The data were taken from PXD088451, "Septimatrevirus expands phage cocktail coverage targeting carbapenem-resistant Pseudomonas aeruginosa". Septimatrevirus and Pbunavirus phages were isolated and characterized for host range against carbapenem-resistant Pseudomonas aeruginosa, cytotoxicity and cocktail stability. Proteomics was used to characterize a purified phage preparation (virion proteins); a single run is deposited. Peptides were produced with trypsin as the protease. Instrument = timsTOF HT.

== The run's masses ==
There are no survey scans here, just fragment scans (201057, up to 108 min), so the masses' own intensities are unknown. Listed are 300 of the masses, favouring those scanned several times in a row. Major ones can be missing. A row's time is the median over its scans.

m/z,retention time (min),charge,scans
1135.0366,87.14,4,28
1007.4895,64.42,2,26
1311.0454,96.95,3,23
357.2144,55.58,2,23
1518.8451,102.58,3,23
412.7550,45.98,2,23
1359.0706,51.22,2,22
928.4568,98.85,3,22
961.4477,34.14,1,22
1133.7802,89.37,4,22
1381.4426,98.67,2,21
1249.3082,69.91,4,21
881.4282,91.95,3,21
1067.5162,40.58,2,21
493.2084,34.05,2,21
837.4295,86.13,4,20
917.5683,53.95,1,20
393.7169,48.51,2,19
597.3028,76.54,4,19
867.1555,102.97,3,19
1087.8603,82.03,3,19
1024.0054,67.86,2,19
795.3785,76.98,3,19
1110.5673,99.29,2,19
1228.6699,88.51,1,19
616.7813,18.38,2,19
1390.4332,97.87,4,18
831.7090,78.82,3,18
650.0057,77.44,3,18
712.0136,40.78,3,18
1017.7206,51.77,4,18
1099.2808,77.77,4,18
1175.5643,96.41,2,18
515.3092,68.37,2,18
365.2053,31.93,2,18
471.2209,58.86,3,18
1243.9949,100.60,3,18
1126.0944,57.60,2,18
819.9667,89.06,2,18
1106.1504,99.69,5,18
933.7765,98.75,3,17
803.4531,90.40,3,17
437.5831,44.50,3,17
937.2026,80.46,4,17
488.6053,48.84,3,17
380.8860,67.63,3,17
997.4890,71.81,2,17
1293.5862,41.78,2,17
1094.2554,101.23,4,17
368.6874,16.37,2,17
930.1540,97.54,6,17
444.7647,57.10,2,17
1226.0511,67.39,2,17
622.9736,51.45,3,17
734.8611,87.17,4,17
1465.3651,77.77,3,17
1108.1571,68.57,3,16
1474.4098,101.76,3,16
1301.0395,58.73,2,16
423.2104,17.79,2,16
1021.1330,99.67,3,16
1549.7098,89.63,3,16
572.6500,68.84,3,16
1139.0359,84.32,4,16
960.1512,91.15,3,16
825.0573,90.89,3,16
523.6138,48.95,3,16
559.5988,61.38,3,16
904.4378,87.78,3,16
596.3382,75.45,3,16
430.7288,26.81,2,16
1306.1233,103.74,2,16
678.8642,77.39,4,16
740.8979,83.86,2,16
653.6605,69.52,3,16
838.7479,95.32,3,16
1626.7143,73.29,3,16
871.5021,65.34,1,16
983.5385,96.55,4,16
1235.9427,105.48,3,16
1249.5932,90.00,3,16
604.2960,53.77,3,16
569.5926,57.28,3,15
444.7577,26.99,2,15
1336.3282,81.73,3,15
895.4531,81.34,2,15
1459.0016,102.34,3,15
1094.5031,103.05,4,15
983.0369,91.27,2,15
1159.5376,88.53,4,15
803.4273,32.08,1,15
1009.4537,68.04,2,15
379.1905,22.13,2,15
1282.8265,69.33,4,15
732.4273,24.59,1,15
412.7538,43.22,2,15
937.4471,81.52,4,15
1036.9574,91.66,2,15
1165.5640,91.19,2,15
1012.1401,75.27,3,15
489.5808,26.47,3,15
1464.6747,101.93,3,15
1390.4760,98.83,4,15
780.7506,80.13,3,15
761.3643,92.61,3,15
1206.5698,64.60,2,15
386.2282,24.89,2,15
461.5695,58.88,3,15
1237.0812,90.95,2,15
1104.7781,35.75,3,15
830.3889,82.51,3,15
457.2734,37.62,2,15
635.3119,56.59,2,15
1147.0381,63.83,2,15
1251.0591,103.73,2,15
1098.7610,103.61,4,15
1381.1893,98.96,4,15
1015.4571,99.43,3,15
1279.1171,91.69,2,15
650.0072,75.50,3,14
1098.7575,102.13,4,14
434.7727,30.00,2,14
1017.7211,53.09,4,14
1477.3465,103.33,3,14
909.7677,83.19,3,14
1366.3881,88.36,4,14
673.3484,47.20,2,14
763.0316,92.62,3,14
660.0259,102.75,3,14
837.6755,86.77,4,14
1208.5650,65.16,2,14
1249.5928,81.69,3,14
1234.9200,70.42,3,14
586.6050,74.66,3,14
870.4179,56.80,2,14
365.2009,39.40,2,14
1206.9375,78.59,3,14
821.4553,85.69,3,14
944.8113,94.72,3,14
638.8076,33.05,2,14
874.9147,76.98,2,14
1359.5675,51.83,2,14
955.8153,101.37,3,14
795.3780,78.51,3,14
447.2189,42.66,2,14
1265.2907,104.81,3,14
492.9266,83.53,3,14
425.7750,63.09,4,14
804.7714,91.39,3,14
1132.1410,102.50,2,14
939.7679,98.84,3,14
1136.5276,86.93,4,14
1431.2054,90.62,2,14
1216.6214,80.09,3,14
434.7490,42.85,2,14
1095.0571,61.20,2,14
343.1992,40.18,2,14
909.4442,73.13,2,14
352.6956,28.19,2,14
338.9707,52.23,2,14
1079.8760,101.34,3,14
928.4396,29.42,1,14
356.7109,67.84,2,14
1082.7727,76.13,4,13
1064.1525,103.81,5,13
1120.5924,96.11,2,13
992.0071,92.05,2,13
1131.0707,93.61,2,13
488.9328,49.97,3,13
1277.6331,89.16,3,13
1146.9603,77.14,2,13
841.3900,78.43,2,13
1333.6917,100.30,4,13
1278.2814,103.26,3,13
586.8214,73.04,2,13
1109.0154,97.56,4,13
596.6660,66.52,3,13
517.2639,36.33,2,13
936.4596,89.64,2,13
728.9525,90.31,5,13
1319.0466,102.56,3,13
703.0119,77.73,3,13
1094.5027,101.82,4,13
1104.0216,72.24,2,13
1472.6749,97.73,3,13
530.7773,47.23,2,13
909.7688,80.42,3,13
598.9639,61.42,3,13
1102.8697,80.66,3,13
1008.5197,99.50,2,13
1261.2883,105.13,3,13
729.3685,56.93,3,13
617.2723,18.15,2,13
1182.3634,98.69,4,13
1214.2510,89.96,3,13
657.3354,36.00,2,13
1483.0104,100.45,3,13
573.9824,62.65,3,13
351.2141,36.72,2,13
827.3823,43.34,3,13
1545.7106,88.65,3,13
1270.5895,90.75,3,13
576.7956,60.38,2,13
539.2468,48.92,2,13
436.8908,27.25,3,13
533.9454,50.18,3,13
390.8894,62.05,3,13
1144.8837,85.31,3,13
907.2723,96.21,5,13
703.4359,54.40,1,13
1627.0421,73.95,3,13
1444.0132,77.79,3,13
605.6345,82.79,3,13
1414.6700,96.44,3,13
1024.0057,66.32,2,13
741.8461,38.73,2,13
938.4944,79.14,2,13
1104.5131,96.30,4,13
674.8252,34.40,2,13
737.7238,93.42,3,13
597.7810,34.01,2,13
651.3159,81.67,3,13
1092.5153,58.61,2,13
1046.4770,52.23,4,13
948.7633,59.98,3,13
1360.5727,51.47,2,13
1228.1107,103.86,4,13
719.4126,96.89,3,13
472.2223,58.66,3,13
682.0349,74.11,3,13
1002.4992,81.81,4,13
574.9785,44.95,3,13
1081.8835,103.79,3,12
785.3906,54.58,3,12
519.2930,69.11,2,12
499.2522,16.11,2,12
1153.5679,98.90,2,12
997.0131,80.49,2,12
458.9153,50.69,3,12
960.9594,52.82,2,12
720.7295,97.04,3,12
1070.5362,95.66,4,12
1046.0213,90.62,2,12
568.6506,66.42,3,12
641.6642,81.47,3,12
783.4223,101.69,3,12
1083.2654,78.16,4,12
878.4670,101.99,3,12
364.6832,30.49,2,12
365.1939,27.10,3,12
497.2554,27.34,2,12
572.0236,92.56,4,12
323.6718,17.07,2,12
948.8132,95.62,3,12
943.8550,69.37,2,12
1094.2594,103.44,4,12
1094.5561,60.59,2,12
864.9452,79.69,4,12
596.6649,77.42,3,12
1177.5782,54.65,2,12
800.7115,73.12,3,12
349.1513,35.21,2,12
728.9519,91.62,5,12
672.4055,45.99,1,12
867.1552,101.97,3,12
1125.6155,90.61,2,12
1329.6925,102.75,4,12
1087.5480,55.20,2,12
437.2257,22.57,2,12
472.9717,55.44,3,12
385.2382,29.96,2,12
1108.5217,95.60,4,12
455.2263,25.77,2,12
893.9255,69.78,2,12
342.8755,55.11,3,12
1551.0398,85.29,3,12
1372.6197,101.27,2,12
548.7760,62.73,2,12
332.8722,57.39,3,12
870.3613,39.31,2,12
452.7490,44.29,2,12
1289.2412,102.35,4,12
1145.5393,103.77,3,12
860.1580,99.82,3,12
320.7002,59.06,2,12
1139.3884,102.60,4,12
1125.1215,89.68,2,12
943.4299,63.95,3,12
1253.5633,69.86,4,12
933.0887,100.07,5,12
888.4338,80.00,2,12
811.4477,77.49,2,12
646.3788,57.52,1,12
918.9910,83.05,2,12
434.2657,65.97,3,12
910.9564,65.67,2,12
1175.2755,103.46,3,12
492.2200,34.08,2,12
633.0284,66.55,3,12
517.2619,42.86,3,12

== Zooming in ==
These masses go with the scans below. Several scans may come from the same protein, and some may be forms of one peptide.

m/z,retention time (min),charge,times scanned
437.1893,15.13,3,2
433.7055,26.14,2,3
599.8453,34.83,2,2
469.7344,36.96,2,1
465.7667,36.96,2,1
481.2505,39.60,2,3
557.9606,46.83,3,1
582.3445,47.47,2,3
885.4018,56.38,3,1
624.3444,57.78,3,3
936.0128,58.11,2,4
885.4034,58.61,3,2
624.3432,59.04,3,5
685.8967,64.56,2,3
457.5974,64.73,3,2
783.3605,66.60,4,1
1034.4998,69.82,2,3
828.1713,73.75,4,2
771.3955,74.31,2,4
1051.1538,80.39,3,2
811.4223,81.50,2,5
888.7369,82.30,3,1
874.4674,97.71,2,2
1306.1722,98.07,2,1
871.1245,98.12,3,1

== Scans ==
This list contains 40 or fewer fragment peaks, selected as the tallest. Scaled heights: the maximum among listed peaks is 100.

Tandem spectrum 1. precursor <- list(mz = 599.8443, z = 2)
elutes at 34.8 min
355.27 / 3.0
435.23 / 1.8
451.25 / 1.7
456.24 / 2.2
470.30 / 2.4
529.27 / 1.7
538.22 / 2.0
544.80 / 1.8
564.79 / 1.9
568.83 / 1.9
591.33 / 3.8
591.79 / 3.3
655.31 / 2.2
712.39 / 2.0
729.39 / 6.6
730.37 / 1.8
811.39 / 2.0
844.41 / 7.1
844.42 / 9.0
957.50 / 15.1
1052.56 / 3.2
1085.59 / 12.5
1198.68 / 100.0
Assignment: IKLDQGPASAAK (90%)
Annotated peaks:
355.27: b3
470.30: b4
591.33: prec-NH3²⁺
729.39: y8
844.41: y9
957.50: y10
1052.56: b11
1085.59: y11
1198.68: prec

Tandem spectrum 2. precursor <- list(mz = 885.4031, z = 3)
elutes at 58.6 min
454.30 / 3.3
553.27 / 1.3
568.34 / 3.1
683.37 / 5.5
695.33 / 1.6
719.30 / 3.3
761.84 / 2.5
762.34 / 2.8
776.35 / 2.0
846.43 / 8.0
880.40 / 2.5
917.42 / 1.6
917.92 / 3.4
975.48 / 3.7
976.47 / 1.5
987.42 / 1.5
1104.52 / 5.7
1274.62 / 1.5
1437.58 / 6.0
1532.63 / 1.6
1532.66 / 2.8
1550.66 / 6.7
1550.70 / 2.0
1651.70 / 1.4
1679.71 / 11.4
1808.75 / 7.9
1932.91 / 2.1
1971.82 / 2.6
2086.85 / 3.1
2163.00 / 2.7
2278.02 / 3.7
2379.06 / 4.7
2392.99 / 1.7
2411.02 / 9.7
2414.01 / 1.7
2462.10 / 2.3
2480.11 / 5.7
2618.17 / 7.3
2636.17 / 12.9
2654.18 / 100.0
Assignment: SSTTDETVGHSYDGIEEYDNPLPK (99%)
Annotated peaks:
454.30: y4
568.34: y5
683.37: y6
695.33: y12²⁺
719.30: b14²⁺
846.43: y7
880.40: y15-NH3²⁺
917.42: y16²⁺
917.92: y16²⁺ isotope
975.48: y8
1104.52: y9
1274.62: y11
1437.58: b14
1532.66: b15-H2O
1550.66: b15
1651.70: a16
1679.71: b16
1808.75: b17
1932.91: y17
1971.82: b18
2086.85: b19
2163.00: y19
2278.02: y20
2379.06: y21
2392.99: b22-H2O
2411.02: b22
2462.10: y22-H2O
2480.11: y22
2654.18: prec

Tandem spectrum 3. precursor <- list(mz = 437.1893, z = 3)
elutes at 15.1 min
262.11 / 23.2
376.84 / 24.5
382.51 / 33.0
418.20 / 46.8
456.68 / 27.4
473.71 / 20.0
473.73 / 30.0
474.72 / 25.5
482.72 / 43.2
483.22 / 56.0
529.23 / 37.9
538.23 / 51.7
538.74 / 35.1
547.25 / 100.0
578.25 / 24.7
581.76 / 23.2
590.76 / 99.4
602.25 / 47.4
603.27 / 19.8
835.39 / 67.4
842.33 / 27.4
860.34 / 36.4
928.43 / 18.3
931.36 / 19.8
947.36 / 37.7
Assignment: ESEETRGDGDSK (90%)
Annotated peaks:
418.20: y8²⁺
482.72: y9²⁺
547.25: y10²⁺
578.25: y6
581.76: y11-H2O²⁺
590.76: y11²⁺
835.39: y8

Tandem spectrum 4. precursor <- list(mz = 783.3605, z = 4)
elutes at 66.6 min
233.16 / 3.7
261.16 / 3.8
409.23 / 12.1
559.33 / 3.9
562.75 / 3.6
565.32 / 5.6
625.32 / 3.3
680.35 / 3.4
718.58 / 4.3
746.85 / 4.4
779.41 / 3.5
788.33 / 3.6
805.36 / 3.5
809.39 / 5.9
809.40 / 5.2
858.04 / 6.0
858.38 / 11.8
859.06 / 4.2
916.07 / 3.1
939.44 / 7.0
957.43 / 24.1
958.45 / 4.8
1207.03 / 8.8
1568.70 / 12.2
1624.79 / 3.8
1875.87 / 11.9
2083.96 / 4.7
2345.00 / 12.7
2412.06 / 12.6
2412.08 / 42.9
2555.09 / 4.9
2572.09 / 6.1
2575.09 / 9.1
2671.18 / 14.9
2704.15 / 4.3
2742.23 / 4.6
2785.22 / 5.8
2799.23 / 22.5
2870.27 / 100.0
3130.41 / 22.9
Assignment: FIAGAVC[Carbamidomethyl]PAC[Carbamidomethyl]SEQDKIQMWEEDGVPHR (99%)
Annotated peaks:
233.16: a2
261.16: b2
409.23: y3
559.33: b6
562.75: y9²⁺
565.32: y5
680.35: y6
809.39: y7
858.04: y21³⁺
957.43: y25³⁺
1624.79: y13
1875.87: b17
2083.96: y17
2412.08: y20
2555.09: y21-NH3
2572.09: y21
2671.18: y22
2704.15: b24-H2O
2742.23: y23
2799.23: y24
2870.27: y25
3130.41: prec

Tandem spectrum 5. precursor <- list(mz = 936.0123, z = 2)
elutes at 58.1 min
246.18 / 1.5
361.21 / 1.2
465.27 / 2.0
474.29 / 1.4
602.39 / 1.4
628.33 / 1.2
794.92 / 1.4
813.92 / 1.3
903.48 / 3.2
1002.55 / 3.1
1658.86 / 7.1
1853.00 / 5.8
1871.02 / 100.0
Assignment: IVANTEIQVGEDKIDVK (99%)
Annotated peaks:
246.18: y2
361.21: y3
474.29: y4
602.39: y5
628.33: b6
903.48: y8
1002.55: y9
1658.86: y15
1871.02: prec

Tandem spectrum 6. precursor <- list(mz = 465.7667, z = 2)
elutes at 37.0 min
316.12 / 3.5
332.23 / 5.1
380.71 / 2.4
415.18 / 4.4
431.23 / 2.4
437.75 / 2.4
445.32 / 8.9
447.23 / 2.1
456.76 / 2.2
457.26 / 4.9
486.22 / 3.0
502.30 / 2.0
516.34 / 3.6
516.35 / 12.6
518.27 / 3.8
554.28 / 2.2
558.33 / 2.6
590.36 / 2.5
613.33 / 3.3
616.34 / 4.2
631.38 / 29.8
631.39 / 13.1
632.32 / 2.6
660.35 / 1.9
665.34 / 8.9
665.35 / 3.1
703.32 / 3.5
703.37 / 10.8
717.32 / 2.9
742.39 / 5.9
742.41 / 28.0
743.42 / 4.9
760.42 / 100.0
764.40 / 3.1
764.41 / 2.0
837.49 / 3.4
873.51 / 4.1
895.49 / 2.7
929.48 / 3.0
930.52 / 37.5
Assignment: GIEDALGKK (99%)
Annotated peaks:
316.12: int. EDA
332.23: y3
380.71: y7²⁺
415.18: b4
445.32: y4
456.76: prec-H2O²⁺
457.26: prec-NH3²⁺
486.22: b5
516.35: y5
631.38: y6
742.41: y7-H2O
760.42: y7
873.51: y8
930.52: prec

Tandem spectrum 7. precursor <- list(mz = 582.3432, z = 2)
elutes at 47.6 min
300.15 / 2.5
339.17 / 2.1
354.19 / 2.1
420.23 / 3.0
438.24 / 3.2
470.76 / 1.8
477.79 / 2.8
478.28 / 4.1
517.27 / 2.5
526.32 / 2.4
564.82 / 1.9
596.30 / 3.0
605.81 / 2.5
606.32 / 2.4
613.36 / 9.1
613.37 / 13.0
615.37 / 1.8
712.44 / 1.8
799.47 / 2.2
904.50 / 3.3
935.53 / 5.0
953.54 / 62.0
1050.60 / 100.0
Assignment: LPPGSVPANAIK (99%)
Annotated peaks:
438.24: int. PPGSV
613.37: y6
712.44: y7
799.47: y8
904.50: b10
935.53: y10-H2O
953.54: y10
1050.60: y11

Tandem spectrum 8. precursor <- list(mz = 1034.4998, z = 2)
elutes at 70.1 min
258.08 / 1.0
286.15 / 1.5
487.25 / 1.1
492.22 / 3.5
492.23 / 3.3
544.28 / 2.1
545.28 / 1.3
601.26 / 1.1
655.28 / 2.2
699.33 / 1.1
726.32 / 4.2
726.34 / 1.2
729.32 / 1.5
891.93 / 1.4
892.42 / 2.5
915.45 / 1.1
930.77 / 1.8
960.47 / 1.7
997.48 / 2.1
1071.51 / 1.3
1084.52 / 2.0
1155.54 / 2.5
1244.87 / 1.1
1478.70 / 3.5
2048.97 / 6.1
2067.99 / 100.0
Assignment: WVEADQALASSALAYC[Carbamidomethyl]QGK (99%)
Annotated peaks:
286.15: b2
492.23: y4
601.26: b5
655.28: y5
726.32: y6
729.32: b6
891.93: y17²⁺
997.48: y9
1071.51: b10
1084.52: y10
1155.54: y11
2067.99: prec

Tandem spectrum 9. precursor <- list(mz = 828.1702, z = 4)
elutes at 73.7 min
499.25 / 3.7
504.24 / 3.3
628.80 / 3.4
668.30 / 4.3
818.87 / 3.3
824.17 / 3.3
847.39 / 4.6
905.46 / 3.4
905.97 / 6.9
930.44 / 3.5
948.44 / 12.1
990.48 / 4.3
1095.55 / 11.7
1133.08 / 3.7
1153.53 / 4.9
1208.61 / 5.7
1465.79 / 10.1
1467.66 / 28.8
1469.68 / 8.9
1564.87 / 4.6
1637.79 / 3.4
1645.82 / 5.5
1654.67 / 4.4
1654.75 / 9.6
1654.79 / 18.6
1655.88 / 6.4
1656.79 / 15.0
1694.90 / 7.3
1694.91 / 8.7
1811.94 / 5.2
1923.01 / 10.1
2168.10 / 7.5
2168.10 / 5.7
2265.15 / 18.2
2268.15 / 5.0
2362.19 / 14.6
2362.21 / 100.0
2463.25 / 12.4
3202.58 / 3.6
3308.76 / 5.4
Assignment: GPASSVYGQTPPGGMLDMVSLRPQNVASHEVK (90%)
Annotated peaks:
499.25: b6
847.39: b9
905.46: y16²⁺
905.97: y16²⁺ isotope
930.44: b10-H2O
948.44: b10
1133.08: y21²⁺
1694.90: y15
1923.01: y17
2168.10: y20
2265.15: y21
2362.19: y22
2463.25: y23

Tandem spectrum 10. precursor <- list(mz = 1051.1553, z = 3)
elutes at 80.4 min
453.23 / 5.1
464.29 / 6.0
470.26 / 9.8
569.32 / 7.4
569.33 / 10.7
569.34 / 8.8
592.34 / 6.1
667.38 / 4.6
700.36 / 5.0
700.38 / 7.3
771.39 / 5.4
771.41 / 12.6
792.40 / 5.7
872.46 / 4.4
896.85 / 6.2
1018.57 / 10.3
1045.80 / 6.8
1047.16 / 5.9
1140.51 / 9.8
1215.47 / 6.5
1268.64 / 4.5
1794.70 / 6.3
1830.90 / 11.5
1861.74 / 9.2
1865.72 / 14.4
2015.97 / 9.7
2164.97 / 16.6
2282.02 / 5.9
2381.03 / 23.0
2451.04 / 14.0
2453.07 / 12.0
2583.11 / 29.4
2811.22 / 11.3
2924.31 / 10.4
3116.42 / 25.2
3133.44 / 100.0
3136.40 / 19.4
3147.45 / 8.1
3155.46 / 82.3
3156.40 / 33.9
Assignment: QVLEVMATDPVTFHPDEDGYDAAQAFER (90%)
Annotated peaks:
453.23: b4-NH3
470.26: b4
569.33: b5
700.36: b6
771.41: b7
792.40: y7
872.46: b8
1140.51: y20²⁺
2164.97: y19
2381.03: y21
2583.11: y23
2811.22: y25
2924.31: y26

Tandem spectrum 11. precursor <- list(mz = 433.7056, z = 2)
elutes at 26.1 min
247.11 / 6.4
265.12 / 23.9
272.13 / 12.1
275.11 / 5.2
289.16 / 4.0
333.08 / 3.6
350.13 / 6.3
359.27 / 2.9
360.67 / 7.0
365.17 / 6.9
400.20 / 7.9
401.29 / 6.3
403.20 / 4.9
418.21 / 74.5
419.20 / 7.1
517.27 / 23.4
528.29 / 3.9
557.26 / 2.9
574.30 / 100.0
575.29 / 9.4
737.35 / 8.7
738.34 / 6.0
Assignment: EYGVEGGR (99%)
Annotated peaks:
265.12: a2
272.13: y3-NH3
275.11: b2-H2O
289.16: y3
350.13: b3
360.67: y7-NH3²⁺
400.20: y4-H2O
418.21: y4
517.27: y5
557.26: y6-NH3
574.30: y6
737.35: y7

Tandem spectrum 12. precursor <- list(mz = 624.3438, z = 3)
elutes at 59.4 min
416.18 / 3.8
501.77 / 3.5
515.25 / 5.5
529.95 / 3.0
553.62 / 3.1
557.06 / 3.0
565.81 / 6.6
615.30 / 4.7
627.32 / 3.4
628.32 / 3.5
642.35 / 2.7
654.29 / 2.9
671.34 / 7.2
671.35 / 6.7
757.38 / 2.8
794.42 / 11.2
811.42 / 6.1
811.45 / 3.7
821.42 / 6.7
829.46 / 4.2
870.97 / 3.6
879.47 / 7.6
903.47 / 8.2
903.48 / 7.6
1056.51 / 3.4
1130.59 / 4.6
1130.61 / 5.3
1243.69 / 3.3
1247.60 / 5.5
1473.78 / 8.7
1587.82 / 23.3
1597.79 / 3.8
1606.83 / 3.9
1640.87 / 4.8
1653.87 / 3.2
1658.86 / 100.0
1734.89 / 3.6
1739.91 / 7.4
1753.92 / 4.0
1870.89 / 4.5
The same neutral mass as scan 5, in a different charge state. Recurring here: scan 5's b6, y8 and y15.
Assignment: IVANTEIQVGEDKIDVK (99%)
Annotated peaks:
501.77: y9²⁺
529.95: y14³⁺
553.62: y15³⁺
565.81: y10²⁺
628.32: b6
794.42: y14²⁺
821.42: y15-NH3²⁺
879.47: y16²⁺
903.48: y8
1130.61: y10
1243.69: y11
1473.78: y13
1587.82: y14
1640.87: y15-H2O
1658.86: y15
1739.91: y16-H2O

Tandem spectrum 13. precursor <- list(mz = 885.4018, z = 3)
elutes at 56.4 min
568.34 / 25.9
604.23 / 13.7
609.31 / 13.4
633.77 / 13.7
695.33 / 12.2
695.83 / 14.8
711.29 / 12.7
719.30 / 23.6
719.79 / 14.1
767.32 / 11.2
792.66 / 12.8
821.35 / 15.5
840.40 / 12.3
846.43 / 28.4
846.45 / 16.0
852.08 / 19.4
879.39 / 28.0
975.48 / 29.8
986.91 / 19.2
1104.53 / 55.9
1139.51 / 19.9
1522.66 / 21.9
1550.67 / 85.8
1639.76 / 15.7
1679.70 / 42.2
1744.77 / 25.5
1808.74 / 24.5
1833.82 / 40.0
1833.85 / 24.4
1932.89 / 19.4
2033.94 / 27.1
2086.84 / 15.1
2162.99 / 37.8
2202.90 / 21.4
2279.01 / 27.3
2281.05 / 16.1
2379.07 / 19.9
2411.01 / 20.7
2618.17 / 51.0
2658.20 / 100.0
The same precursor as scan 2, but 2 min earlier. The peaks in common include scan 2's y5, y7, y8, y9, y12²⁺, y17, y19 and y21.
Assignment: SSTTDETVGHSYDGIEEYDNPLPK (99%)
Annotated peaks:
568.34: y5
609.31: y10²⁺
695.33: y12²⁺
695.83: y12²⁺ isotope
719.30: b14²⁺
821.35: b8
846.45: y7
879.39: prec-H2O³⁺
975.48: y8
1104.53: y9
1139.51: y20²⁺
1522.66: a15
1550.67: b15
1639.76: y14
1679.70: b16
1808.74: b17
1833.82: y16
1932.89: y17
2033.94: y18
2086.84: b19
2162.99: y19
2379.07: y21
2411.01: b22

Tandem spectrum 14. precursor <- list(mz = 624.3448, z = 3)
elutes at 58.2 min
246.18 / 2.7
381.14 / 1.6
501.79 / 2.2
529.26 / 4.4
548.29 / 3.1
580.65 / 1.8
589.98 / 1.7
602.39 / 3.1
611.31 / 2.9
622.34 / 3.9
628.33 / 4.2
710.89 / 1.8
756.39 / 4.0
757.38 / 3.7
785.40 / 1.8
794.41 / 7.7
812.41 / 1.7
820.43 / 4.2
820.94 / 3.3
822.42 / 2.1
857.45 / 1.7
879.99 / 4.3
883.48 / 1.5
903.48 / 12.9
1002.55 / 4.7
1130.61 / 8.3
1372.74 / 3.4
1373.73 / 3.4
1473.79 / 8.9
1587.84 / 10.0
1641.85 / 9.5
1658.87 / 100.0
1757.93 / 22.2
Same neutral mass as scan 5, at another charge and at about the same time. The peaks in common include scan 5's b6, y2, y5, y8, y9 and y15.
Assignment: IVANTEIQVGEDKIDVK (99%)
Annotated peaks:
246.18: y2
602.39: y5
611.31: b6-NH3
622.34: y11²⁺
628.33: b6
785.40: y14-H2O²⁺
794.41: y14²⁺
820.94: y15-H2O²⁺
903.48: y8
1002.55: y9
1130.61: y10
1372.74: y12
1373.73: y12 isotope
1473.79: y13
1587.84: y14
1641.85: y15-NH3
1658.87: y15
1757.93: y16

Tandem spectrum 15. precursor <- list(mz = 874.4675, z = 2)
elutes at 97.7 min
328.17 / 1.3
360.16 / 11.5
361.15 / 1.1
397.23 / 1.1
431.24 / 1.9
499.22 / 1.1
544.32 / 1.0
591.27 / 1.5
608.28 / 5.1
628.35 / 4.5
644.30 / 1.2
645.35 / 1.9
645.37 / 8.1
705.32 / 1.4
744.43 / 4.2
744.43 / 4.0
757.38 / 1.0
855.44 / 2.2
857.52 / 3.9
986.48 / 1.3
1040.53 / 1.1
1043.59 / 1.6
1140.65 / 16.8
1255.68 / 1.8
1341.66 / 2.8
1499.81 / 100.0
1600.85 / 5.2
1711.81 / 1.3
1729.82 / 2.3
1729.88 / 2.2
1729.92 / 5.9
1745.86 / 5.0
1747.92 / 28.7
Assignment: FTPFDPWLVTLQAGR (99%)
Annotated peaks:
328.17: b3-H2O
360.16: int. PFD
431.24: y4
544.32: y5
608.28: b5
628.35: y11²⁺
645.37: y6
705.32: b6
744.43: y7
857.52: y8
986.48: b8-H2O
1043.59: y9
1140.65: y10
1255.68: y11
1499.81: y13
1600.85: y14
1747.92: prec

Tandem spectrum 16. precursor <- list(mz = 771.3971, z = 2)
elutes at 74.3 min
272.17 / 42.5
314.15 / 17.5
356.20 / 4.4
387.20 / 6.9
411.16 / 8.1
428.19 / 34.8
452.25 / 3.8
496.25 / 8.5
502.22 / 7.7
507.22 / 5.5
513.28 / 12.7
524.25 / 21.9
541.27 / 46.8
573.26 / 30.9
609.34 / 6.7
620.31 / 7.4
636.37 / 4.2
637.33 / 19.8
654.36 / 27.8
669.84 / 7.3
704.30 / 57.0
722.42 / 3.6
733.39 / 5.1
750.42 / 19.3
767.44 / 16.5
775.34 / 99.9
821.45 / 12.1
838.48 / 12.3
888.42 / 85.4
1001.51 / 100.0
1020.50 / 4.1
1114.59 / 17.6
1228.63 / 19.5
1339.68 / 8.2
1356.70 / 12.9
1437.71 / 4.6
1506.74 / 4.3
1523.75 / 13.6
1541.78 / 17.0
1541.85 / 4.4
Assignment: NAQNILLAMADDPR (99%)
Annotated peaks:
272.17: y2
314.15: b3
356.20: int. QNI
387.20: y3
411.16: b4-NH3
428.19: b4
502.22: y4
513.28: a5
524.25: b5-NH3
541.27: b5
573.26: y5
637.33: b6-NH3
654.36: b6
669.84: y12-H2O²⁺
704.30: y6
750.42: b7-NH3
767.44: b7
775.34: y7
821.45: b8-NH3
838.48: b8
888.42: y8
1001.51: y9
1114.59: y10
1228.63: y11
1356.70: y12
1541.78: prec

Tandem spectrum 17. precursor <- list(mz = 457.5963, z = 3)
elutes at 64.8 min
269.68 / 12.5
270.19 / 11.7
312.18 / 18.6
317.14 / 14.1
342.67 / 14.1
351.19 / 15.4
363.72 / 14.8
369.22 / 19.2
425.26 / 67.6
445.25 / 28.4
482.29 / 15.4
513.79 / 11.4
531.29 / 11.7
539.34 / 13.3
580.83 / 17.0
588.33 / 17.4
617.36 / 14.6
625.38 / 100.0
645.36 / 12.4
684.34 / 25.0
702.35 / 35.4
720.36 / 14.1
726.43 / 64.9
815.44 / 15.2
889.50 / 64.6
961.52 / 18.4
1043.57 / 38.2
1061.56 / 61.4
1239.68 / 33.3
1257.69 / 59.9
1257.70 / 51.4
Assignment: LPVTAYTSILHR (99%)
Annotated peaks:
269.68: y4²⁺
312.18: y2
363.72: y6²⁺
369.22: int. PVTA
425.26: y3
445.25: y7²⁺
482.29: b5
531.29: y9²⁺
580.83: y10²⁺
625.38: y5
645.36: b6
726.43: y6
815.44: b8-H2O
889.50: y7
1043.57: y9-H2O
1061.56: y9
1239.68: y11-H2O
1257.69: y11

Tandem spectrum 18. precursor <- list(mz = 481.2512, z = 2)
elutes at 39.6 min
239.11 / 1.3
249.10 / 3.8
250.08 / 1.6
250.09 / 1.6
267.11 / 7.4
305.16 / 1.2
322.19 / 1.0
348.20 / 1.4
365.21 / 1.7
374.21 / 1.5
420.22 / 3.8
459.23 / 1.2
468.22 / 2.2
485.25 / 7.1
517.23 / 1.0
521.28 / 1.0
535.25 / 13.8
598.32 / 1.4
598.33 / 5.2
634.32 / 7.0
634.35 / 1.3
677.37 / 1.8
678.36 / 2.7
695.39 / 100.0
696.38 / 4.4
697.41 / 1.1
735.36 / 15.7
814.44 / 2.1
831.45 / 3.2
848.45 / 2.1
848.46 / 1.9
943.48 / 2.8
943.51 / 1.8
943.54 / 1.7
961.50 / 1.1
Assignment: EHPIYFR (99%)
Annotated peaks:
239.11: a2
249.10: b2-H2O
267.11: b2
305.16: y2-NH3
322.19: y2
348.20: y5²⁺
374.21: int. PIY
459.23: b4-H2O
468.22: y3-NH3
485.25: y3
521.28: int. PIYF
598.33: y4
678.36: y5-NH3
695.39: y5
961.50: prec

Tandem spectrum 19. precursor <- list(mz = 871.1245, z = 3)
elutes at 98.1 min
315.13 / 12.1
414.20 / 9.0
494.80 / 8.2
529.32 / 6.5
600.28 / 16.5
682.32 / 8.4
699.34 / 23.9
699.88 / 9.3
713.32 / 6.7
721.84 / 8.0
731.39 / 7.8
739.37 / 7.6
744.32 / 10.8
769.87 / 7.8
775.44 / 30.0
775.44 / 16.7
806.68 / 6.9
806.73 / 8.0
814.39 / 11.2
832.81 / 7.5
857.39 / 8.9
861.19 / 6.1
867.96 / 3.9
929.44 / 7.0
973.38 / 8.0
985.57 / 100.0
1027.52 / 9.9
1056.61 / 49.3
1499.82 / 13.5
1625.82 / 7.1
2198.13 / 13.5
Assignment: ENAVWVDGQLTGN[Deamidated]GLAPIPFAELAK (80%) or other (20%)
Annotated peaks:
315.13: b3
414.20: b4
600.28: b5
682.32: b6-NH3
699.34: b6
699.88: y14²⁺
775.44: y7
985.57: y9
1056.61: y10
1499.82: y15
2198.13: y21

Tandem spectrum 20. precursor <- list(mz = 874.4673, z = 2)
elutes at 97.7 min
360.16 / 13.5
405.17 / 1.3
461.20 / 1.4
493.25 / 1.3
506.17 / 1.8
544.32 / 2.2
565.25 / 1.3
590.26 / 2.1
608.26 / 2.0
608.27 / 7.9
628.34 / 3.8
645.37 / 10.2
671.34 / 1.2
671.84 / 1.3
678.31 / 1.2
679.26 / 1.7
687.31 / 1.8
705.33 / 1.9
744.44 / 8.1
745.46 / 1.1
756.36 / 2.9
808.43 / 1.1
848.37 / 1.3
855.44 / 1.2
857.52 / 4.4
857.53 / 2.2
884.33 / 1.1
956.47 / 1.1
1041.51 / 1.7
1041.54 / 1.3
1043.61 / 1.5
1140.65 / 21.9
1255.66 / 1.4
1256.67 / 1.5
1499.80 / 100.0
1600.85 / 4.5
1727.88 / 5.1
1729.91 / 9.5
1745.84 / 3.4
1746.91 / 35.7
Same precursor as scan 15 and at about the same time. The peaks in common include that scan's y7, y8, y9, y10, y11, y11²⁺, y13 and y14.
Assignment: FTPFDPWLVTLQAGR (99%)
Annotated peaks:
360.16: int. PFD
461.20: int. TPFD
493.25: b4
544.32: y5
590.26: b5-H2O
608.27: b5
628.34: y11²⁺
645.37: y6
687.31: b6-H2O
705.33: b6
744.44: y7
857.52: y8
1043.61: y9
1140.65: y10
1255.66: y11
1256.67: y11 isotope
1499.80: y13
1600.85: y14

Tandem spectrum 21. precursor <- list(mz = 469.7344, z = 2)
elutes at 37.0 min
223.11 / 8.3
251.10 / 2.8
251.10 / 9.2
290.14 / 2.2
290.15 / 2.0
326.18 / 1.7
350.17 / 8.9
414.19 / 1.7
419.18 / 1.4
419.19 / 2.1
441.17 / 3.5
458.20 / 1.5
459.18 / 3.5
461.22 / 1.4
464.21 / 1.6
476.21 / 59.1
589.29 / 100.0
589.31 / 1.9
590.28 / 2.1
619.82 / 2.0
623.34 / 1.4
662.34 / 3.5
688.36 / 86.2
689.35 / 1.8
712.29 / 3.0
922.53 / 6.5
Assignment: SYVIGEDR (99%)
Annotated peaks:
223.11: a2
251.10: b2
290.14: y2
350.17: b3
419.19: y3
458.20: y4-H2O
459.18: y4-NH3
461.22: prec-NH3²⁺
476.21: y4
589.29: y5
688.36: y6

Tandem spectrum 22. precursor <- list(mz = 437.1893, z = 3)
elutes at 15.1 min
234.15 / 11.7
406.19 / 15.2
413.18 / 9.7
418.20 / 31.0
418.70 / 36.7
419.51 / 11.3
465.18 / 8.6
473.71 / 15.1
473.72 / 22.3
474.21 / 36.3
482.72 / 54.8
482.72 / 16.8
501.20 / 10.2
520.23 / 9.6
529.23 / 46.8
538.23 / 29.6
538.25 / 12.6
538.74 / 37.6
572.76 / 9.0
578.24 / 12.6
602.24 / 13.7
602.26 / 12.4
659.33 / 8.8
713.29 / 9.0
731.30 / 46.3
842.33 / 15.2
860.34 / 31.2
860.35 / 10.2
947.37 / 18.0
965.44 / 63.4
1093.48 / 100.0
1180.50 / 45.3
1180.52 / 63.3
Same precursor as scan 3 and at about the same time. Recurring here: scan 3's y6, y8²⁺ and y9²⁺.
Assignment: ESEETRGDGDSK (99%)
Annotated peaks:
234.15: y2
406.19: y4
418.20: y8²⁺
473.71: y9-H2O²⁺
474.21: y9-NH3²⁺
482.72: y9²⁺
538.23: y10-H2O²⁺
538.74: y10-NH3²⁺
578.24: y6
1093.48: y10
1180.50: y11

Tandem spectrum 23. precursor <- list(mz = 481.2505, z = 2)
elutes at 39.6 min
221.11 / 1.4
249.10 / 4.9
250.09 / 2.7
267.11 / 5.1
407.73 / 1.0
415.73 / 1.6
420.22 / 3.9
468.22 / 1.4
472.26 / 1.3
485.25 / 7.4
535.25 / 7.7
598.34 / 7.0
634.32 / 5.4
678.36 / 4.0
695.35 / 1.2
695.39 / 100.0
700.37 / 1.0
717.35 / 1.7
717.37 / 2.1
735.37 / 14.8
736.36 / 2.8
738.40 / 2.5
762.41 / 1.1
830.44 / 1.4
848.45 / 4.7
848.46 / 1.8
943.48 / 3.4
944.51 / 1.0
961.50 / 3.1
Same precursor as scan 18 and at about the same time. Recurring here: scan 18's b2, y3, y4 and y5.
Assignment: EHPIYFR (90%)
Annotated peaks:
249.10: b2-H2O
267.11: b2
468.22: y3-NH3
485.25: y3
598.34: y4
678.36: y5-NH3
695.39: y5

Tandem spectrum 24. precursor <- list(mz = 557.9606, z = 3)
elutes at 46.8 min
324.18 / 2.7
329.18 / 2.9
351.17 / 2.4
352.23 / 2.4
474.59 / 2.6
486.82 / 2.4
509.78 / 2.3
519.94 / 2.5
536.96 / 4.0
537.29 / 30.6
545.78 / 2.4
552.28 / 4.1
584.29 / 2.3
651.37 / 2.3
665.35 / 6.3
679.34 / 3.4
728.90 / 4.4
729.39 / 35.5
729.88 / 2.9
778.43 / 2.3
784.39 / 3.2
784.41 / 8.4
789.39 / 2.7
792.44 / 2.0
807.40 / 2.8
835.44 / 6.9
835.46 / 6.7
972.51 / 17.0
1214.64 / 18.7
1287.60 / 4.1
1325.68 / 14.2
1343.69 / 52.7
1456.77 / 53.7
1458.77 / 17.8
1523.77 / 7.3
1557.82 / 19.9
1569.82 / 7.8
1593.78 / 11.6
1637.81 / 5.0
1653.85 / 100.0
Assignment: NTLEELHGLQPQHR (99%)
Annotated peaks:
329.18: b3
537.29: y4
552.28: prec-NH3³⁺
665.35: y5
778.43: y6
835.46: y7
972.51: y8
1214.64: y10
1325.68: y11-H2O
1343.69: y11
1456.77: y12
1557.82: y13

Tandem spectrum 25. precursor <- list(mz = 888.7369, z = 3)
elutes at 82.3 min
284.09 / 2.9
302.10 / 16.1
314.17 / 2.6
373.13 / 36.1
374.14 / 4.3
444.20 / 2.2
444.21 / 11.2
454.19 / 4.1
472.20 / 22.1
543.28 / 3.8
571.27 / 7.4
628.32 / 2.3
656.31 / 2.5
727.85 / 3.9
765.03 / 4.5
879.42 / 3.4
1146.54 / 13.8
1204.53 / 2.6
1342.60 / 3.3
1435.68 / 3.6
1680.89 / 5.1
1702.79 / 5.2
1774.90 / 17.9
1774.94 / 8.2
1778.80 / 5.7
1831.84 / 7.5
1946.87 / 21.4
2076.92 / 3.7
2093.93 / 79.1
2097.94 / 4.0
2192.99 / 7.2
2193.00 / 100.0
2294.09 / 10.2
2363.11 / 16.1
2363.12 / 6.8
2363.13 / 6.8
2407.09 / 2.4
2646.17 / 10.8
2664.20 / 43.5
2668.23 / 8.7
Assignment: DGEAVVFDETFIHYAENATEHNR (90%)
Annotated peaks:
284.09: b3-H2O
302.10: b3
373.13: b4
444.21: a5
454.19: b5-H2O
472.20: b5
543.28: a6
571.27: b6
656.31: y5
727.85: y12²⁺
1146.54: y19²⁺
1204.53: y10
1702.79: y14
1831.84: y15
1946.87: y16
2076.92: y17-NH3
2093.93: y17
2193.00: y18
2363.11: y20
2664.20: prec

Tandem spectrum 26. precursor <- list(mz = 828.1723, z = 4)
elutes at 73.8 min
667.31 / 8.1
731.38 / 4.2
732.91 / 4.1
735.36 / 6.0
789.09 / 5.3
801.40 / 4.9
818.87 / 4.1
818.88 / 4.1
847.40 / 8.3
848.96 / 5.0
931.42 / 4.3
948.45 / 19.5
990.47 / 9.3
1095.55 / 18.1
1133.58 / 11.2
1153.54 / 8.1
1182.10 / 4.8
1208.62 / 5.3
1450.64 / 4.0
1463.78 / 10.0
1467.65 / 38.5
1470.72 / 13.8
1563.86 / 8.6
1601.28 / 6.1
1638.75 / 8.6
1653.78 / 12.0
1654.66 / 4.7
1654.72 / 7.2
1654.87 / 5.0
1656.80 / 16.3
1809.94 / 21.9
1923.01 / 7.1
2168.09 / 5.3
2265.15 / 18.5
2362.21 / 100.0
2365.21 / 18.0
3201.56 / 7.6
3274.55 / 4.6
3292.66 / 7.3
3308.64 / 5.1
The same precursor as scan 9 and at about the same time. Shared peaks include that scan's b9, b10, y17, y20, y21 and y22.
Assignment: GPASSVYGQTPPGGMLDMVSLRPQNVASHEVK (90%)
Annotated peaks:
732.91: y13²⁺
847.40: b9
931.42: b10-NH3
948.45: b10
1563.86: y14
1809.94: y16
1923.01: y17
2168.09: y20
2265.15: y21
2362.21: y22

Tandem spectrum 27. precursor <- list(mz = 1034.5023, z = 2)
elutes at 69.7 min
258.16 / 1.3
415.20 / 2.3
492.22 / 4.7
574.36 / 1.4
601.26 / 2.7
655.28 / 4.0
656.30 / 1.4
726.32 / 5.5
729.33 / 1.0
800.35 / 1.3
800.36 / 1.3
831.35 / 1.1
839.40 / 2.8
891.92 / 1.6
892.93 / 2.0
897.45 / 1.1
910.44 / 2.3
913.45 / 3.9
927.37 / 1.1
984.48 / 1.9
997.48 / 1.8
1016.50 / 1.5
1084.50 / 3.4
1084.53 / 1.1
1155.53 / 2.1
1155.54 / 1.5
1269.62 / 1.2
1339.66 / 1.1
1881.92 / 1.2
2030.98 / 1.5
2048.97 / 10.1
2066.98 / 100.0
The same precursor as scan 8 and at about the same time. The peaks in common include that scan's b6, y4, y5, y6, y9, y10, y11 and y17²⁺.
Assignment: WVEADQALASSALAYC[Carbamidomethyl]QGK (99%)
Annotated peaks:
258.16: a2
415.20: b3
492.22: y4
601.26: b5
655.28: y5
726.32: y6
729.33: b6
800.36: b7
839.40: y7
891.92: y17²⁺
910.44: y8
913.45: b8
984.48: b9
997.48: y9
1084.50: y10
1155.54: y11
1339.66: y13
1881.92: y18

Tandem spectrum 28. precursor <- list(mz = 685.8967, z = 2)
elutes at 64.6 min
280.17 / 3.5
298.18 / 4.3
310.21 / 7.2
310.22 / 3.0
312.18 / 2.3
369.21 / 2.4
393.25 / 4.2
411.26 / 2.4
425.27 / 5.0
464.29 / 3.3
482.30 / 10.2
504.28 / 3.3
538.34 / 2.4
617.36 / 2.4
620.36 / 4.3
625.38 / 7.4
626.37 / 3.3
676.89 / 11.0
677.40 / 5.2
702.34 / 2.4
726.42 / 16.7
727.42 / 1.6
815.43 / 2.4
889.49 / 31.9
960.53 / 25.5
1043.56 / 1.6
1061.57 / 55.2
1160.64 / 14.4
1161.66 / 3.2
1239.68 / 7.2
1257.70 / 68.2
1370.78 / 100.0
Same neutral mass as scan 17, in a different charge state and at about the same time. Recurring here: scan 17's b5, y2, y3, y5, y6, y7, y9 and y11.
Assignment: LPVTAYTSILHR (99%)
Annotated peaks:
310.21: b3
312.18: y2
369.21: int. PVTA
393.25: b4-H2O
411.26: b4
425.27: y3
464.29: b5-H2O
482.30: b5
538.34: y4
620.36: y11-H2O²⁺
625.38: y5
676.89: prec-H2O²⁺
726.42: y6
815.43: b8-H2O
889.49: y7
960.53: y8
1043.56: y9-H2O
1061.57: y9
1160.64: y10
1239.68: y11-H2O
1257.70: y11
1370.78: prec

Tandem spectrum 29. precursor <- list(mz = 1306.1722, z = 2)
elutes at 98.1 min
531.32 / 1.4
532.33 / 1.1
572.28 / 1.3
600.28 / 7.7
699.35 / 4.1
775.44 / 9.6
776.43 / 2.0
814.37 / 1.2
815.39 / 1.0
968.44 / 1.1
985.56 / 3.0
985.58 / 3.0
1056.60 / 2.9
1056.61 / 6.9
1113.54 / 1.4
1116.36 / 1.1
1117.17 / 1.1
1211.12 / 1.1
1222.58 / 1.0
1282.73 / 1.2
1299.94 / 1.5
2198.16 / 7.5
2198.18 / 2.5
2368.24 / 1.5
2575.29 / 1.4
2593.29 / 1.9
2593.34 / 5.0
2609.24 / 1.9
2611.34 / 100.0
Assignment: ENAVWVDGQLTGN[Deamidated]GLAPIPFAELAK (65%) or ENAVWVDGQ[Deamidated]LTGNGLAPIPFAELAK (20%)
Annotated peaks for the leading candidate:
531.32: y5
572.28: a5
600.28: b5
699.35: b6
775.44: y7
814.37: b7
985.58: y9
1056.61: y10
2198.16: y21
2368.24: y23
2611.34: prec

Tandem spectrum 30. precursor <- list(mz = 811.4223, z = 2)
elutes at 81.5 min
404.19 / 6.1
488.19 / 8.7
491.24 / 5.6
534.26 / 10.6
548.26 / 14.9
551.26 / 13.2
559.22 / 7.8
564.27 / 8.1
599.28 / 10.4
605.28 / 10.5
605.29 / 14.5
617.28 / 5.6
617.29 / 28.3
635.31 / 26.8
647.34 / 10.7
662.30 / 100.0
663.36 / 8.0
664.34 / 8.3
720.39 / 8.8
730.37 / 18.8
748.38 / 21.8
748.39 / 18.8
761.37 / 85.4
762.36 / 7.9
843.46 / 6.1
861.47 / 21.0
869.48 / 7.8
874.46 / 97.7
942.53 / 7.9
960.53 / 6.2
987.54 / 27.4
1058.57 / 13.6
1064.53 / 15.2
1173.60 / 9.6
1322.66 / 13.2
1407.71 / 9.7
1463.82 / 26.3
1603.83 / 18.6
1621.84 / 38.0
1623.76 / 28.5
Assignment: TLSFDAIIVGGGGAGMR (99%)
Annotated peaks:
491.24: y5
548.26: y6
564.27: b5
605.29: y7
617.29: b6-H2O
635.31: b6
662.30: y8
720.39: a7
730.37: b7-H2O
748.38: b7
761.37: y9
843.46: b8-H2O
861.47: b8
874.46: y10
942.53: b9-H2O
960.53: b9
987.54: y11
1058.57: y12
1173.60: y13
1407.71: y15
1621.84: prec

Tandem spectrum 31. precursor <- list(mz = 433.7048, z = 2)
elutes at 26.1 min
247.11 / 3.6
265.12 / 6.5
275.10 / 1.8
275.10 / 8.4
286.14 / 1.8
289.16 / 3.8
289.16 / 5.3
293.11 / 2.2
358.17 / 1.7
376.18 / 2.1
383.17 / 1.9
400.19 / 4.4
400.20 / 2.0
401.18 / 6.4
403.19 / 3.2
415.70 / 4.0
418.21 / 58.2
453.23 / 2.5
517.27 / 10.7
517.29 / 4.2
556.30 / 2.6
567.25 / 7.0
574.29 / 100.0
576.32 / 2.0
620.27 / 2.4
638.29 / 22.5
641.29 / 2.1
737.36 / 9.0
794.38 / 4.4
The same precursor as scan 11 and at about the same time. The peaks in common include scan 11's y3, y4, y5, y6 and y7.
Assignment: EYGVEGGR (99%)
Annotated peaks:
265.12: a2
275.10: b2-H2O
286.14: int. GVE
289.16: y3
293.11: b2
400.19: y4-H2O
401.18: y4-NH3
418.21: y4
517.27: y5
574.29: y6
737.36: y7

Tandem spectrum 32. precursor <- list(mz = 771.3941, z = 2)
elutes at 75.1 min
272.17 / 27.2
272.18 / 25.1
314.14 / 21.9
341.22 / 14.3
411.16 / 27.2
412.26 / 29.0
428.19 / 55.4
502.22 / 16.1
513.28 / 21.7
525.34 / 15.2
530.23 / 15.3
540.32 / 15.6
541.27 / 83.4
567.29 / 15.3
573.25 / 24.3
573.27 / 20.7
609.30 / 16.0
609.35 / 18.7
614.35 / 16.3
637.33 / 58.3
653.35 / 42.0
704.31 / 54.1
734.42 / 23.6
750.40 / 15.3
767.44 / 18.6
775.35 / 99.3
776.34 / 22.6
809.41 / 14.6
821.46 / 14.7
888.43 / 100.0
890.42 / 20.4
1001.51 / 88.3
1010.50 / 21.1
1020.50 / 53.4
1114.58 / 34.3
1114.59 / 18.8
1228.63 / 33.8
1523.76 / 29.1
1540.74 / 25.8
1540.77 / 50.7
Same precursor as scan 16. Recurring here: scan 16's y4, y5, y6, y7, y8, y9, y10 and y11.
Assignment: NAQNILLAMADDPR (99%)
Annotated peaks:
272.17: y2
314.14: b3
341.22: int. NIL
411.16: b4-NH3
428.19: b4
502.22: y4
513.28: a5
541.27: b5
573.27: y5
637.33: b6-NH3
704.31: y6
750.40: b7-NH3
767.44: b7
775.35: y7
821.46: b8-NH3
888.43: y8
1001.51: y9
1114.59: y10
1228.63: y11

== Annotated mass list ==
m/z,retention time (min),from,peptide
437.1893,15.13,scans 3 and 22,ESEETRGDGDSK
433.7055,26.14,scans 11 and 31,EYGVEGGR
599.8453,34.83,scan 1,IKLDQGPASAAK
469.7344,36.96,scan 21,SYVIGEDR
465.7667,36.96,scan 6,GIEDALGKK
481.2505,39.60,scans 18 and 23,EHPIYFR
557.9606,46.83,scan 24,NTLEELHGLQPQHR
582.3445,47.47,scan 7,LPPGSVPANAIK
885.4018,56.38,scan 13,SSTTDETVGHSYDGIEEYDNPLPK
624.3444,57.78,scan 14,IVANTEIQVGEDKIDVK
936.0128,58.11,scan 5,IVANTEIQVGEDKIDVK
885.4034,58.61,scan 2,SSTTDETVGHSYDGIEEYDNPLPK
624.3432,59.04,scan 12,IVANTEIQVGEDKIDVK
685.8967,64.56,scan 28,LPVTAYTSILHR
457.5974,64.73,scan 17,LPVTAYTSILHR
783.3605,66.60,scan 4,FIAGAVC[Carbamidomethyl]PAC[Carbamidomethyl]SEQDKIQMWEEDGVPHR
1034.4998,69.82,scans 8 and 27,WVEADQALASSALAYC[Carbamidomethyl]QGK
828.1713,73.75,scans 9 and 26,GPASSVYGQTPPGGMLDMVSLRPQNVASHEVK
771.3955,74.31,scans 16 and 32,NAQNILLAMADDPR
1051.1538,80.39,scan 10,QVLEVMATDPVTFHPDEDGYDAAQAFER
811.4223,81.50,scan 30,TLSFDAIIVGGGGAGMR
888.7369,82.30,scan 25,DGEAVVFDETFIHYAENATEHNR
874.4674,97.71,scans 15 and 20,FTPFDPWLVTLQAGR
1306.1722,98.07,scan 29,ENAVWVDGQLTGN[Deamidated]GLAPIPFAELAK (uncertain)
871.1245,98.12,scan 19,ENAVWVDGQLTGN[Deamidated]GLAPIPFAELAK (uncertain)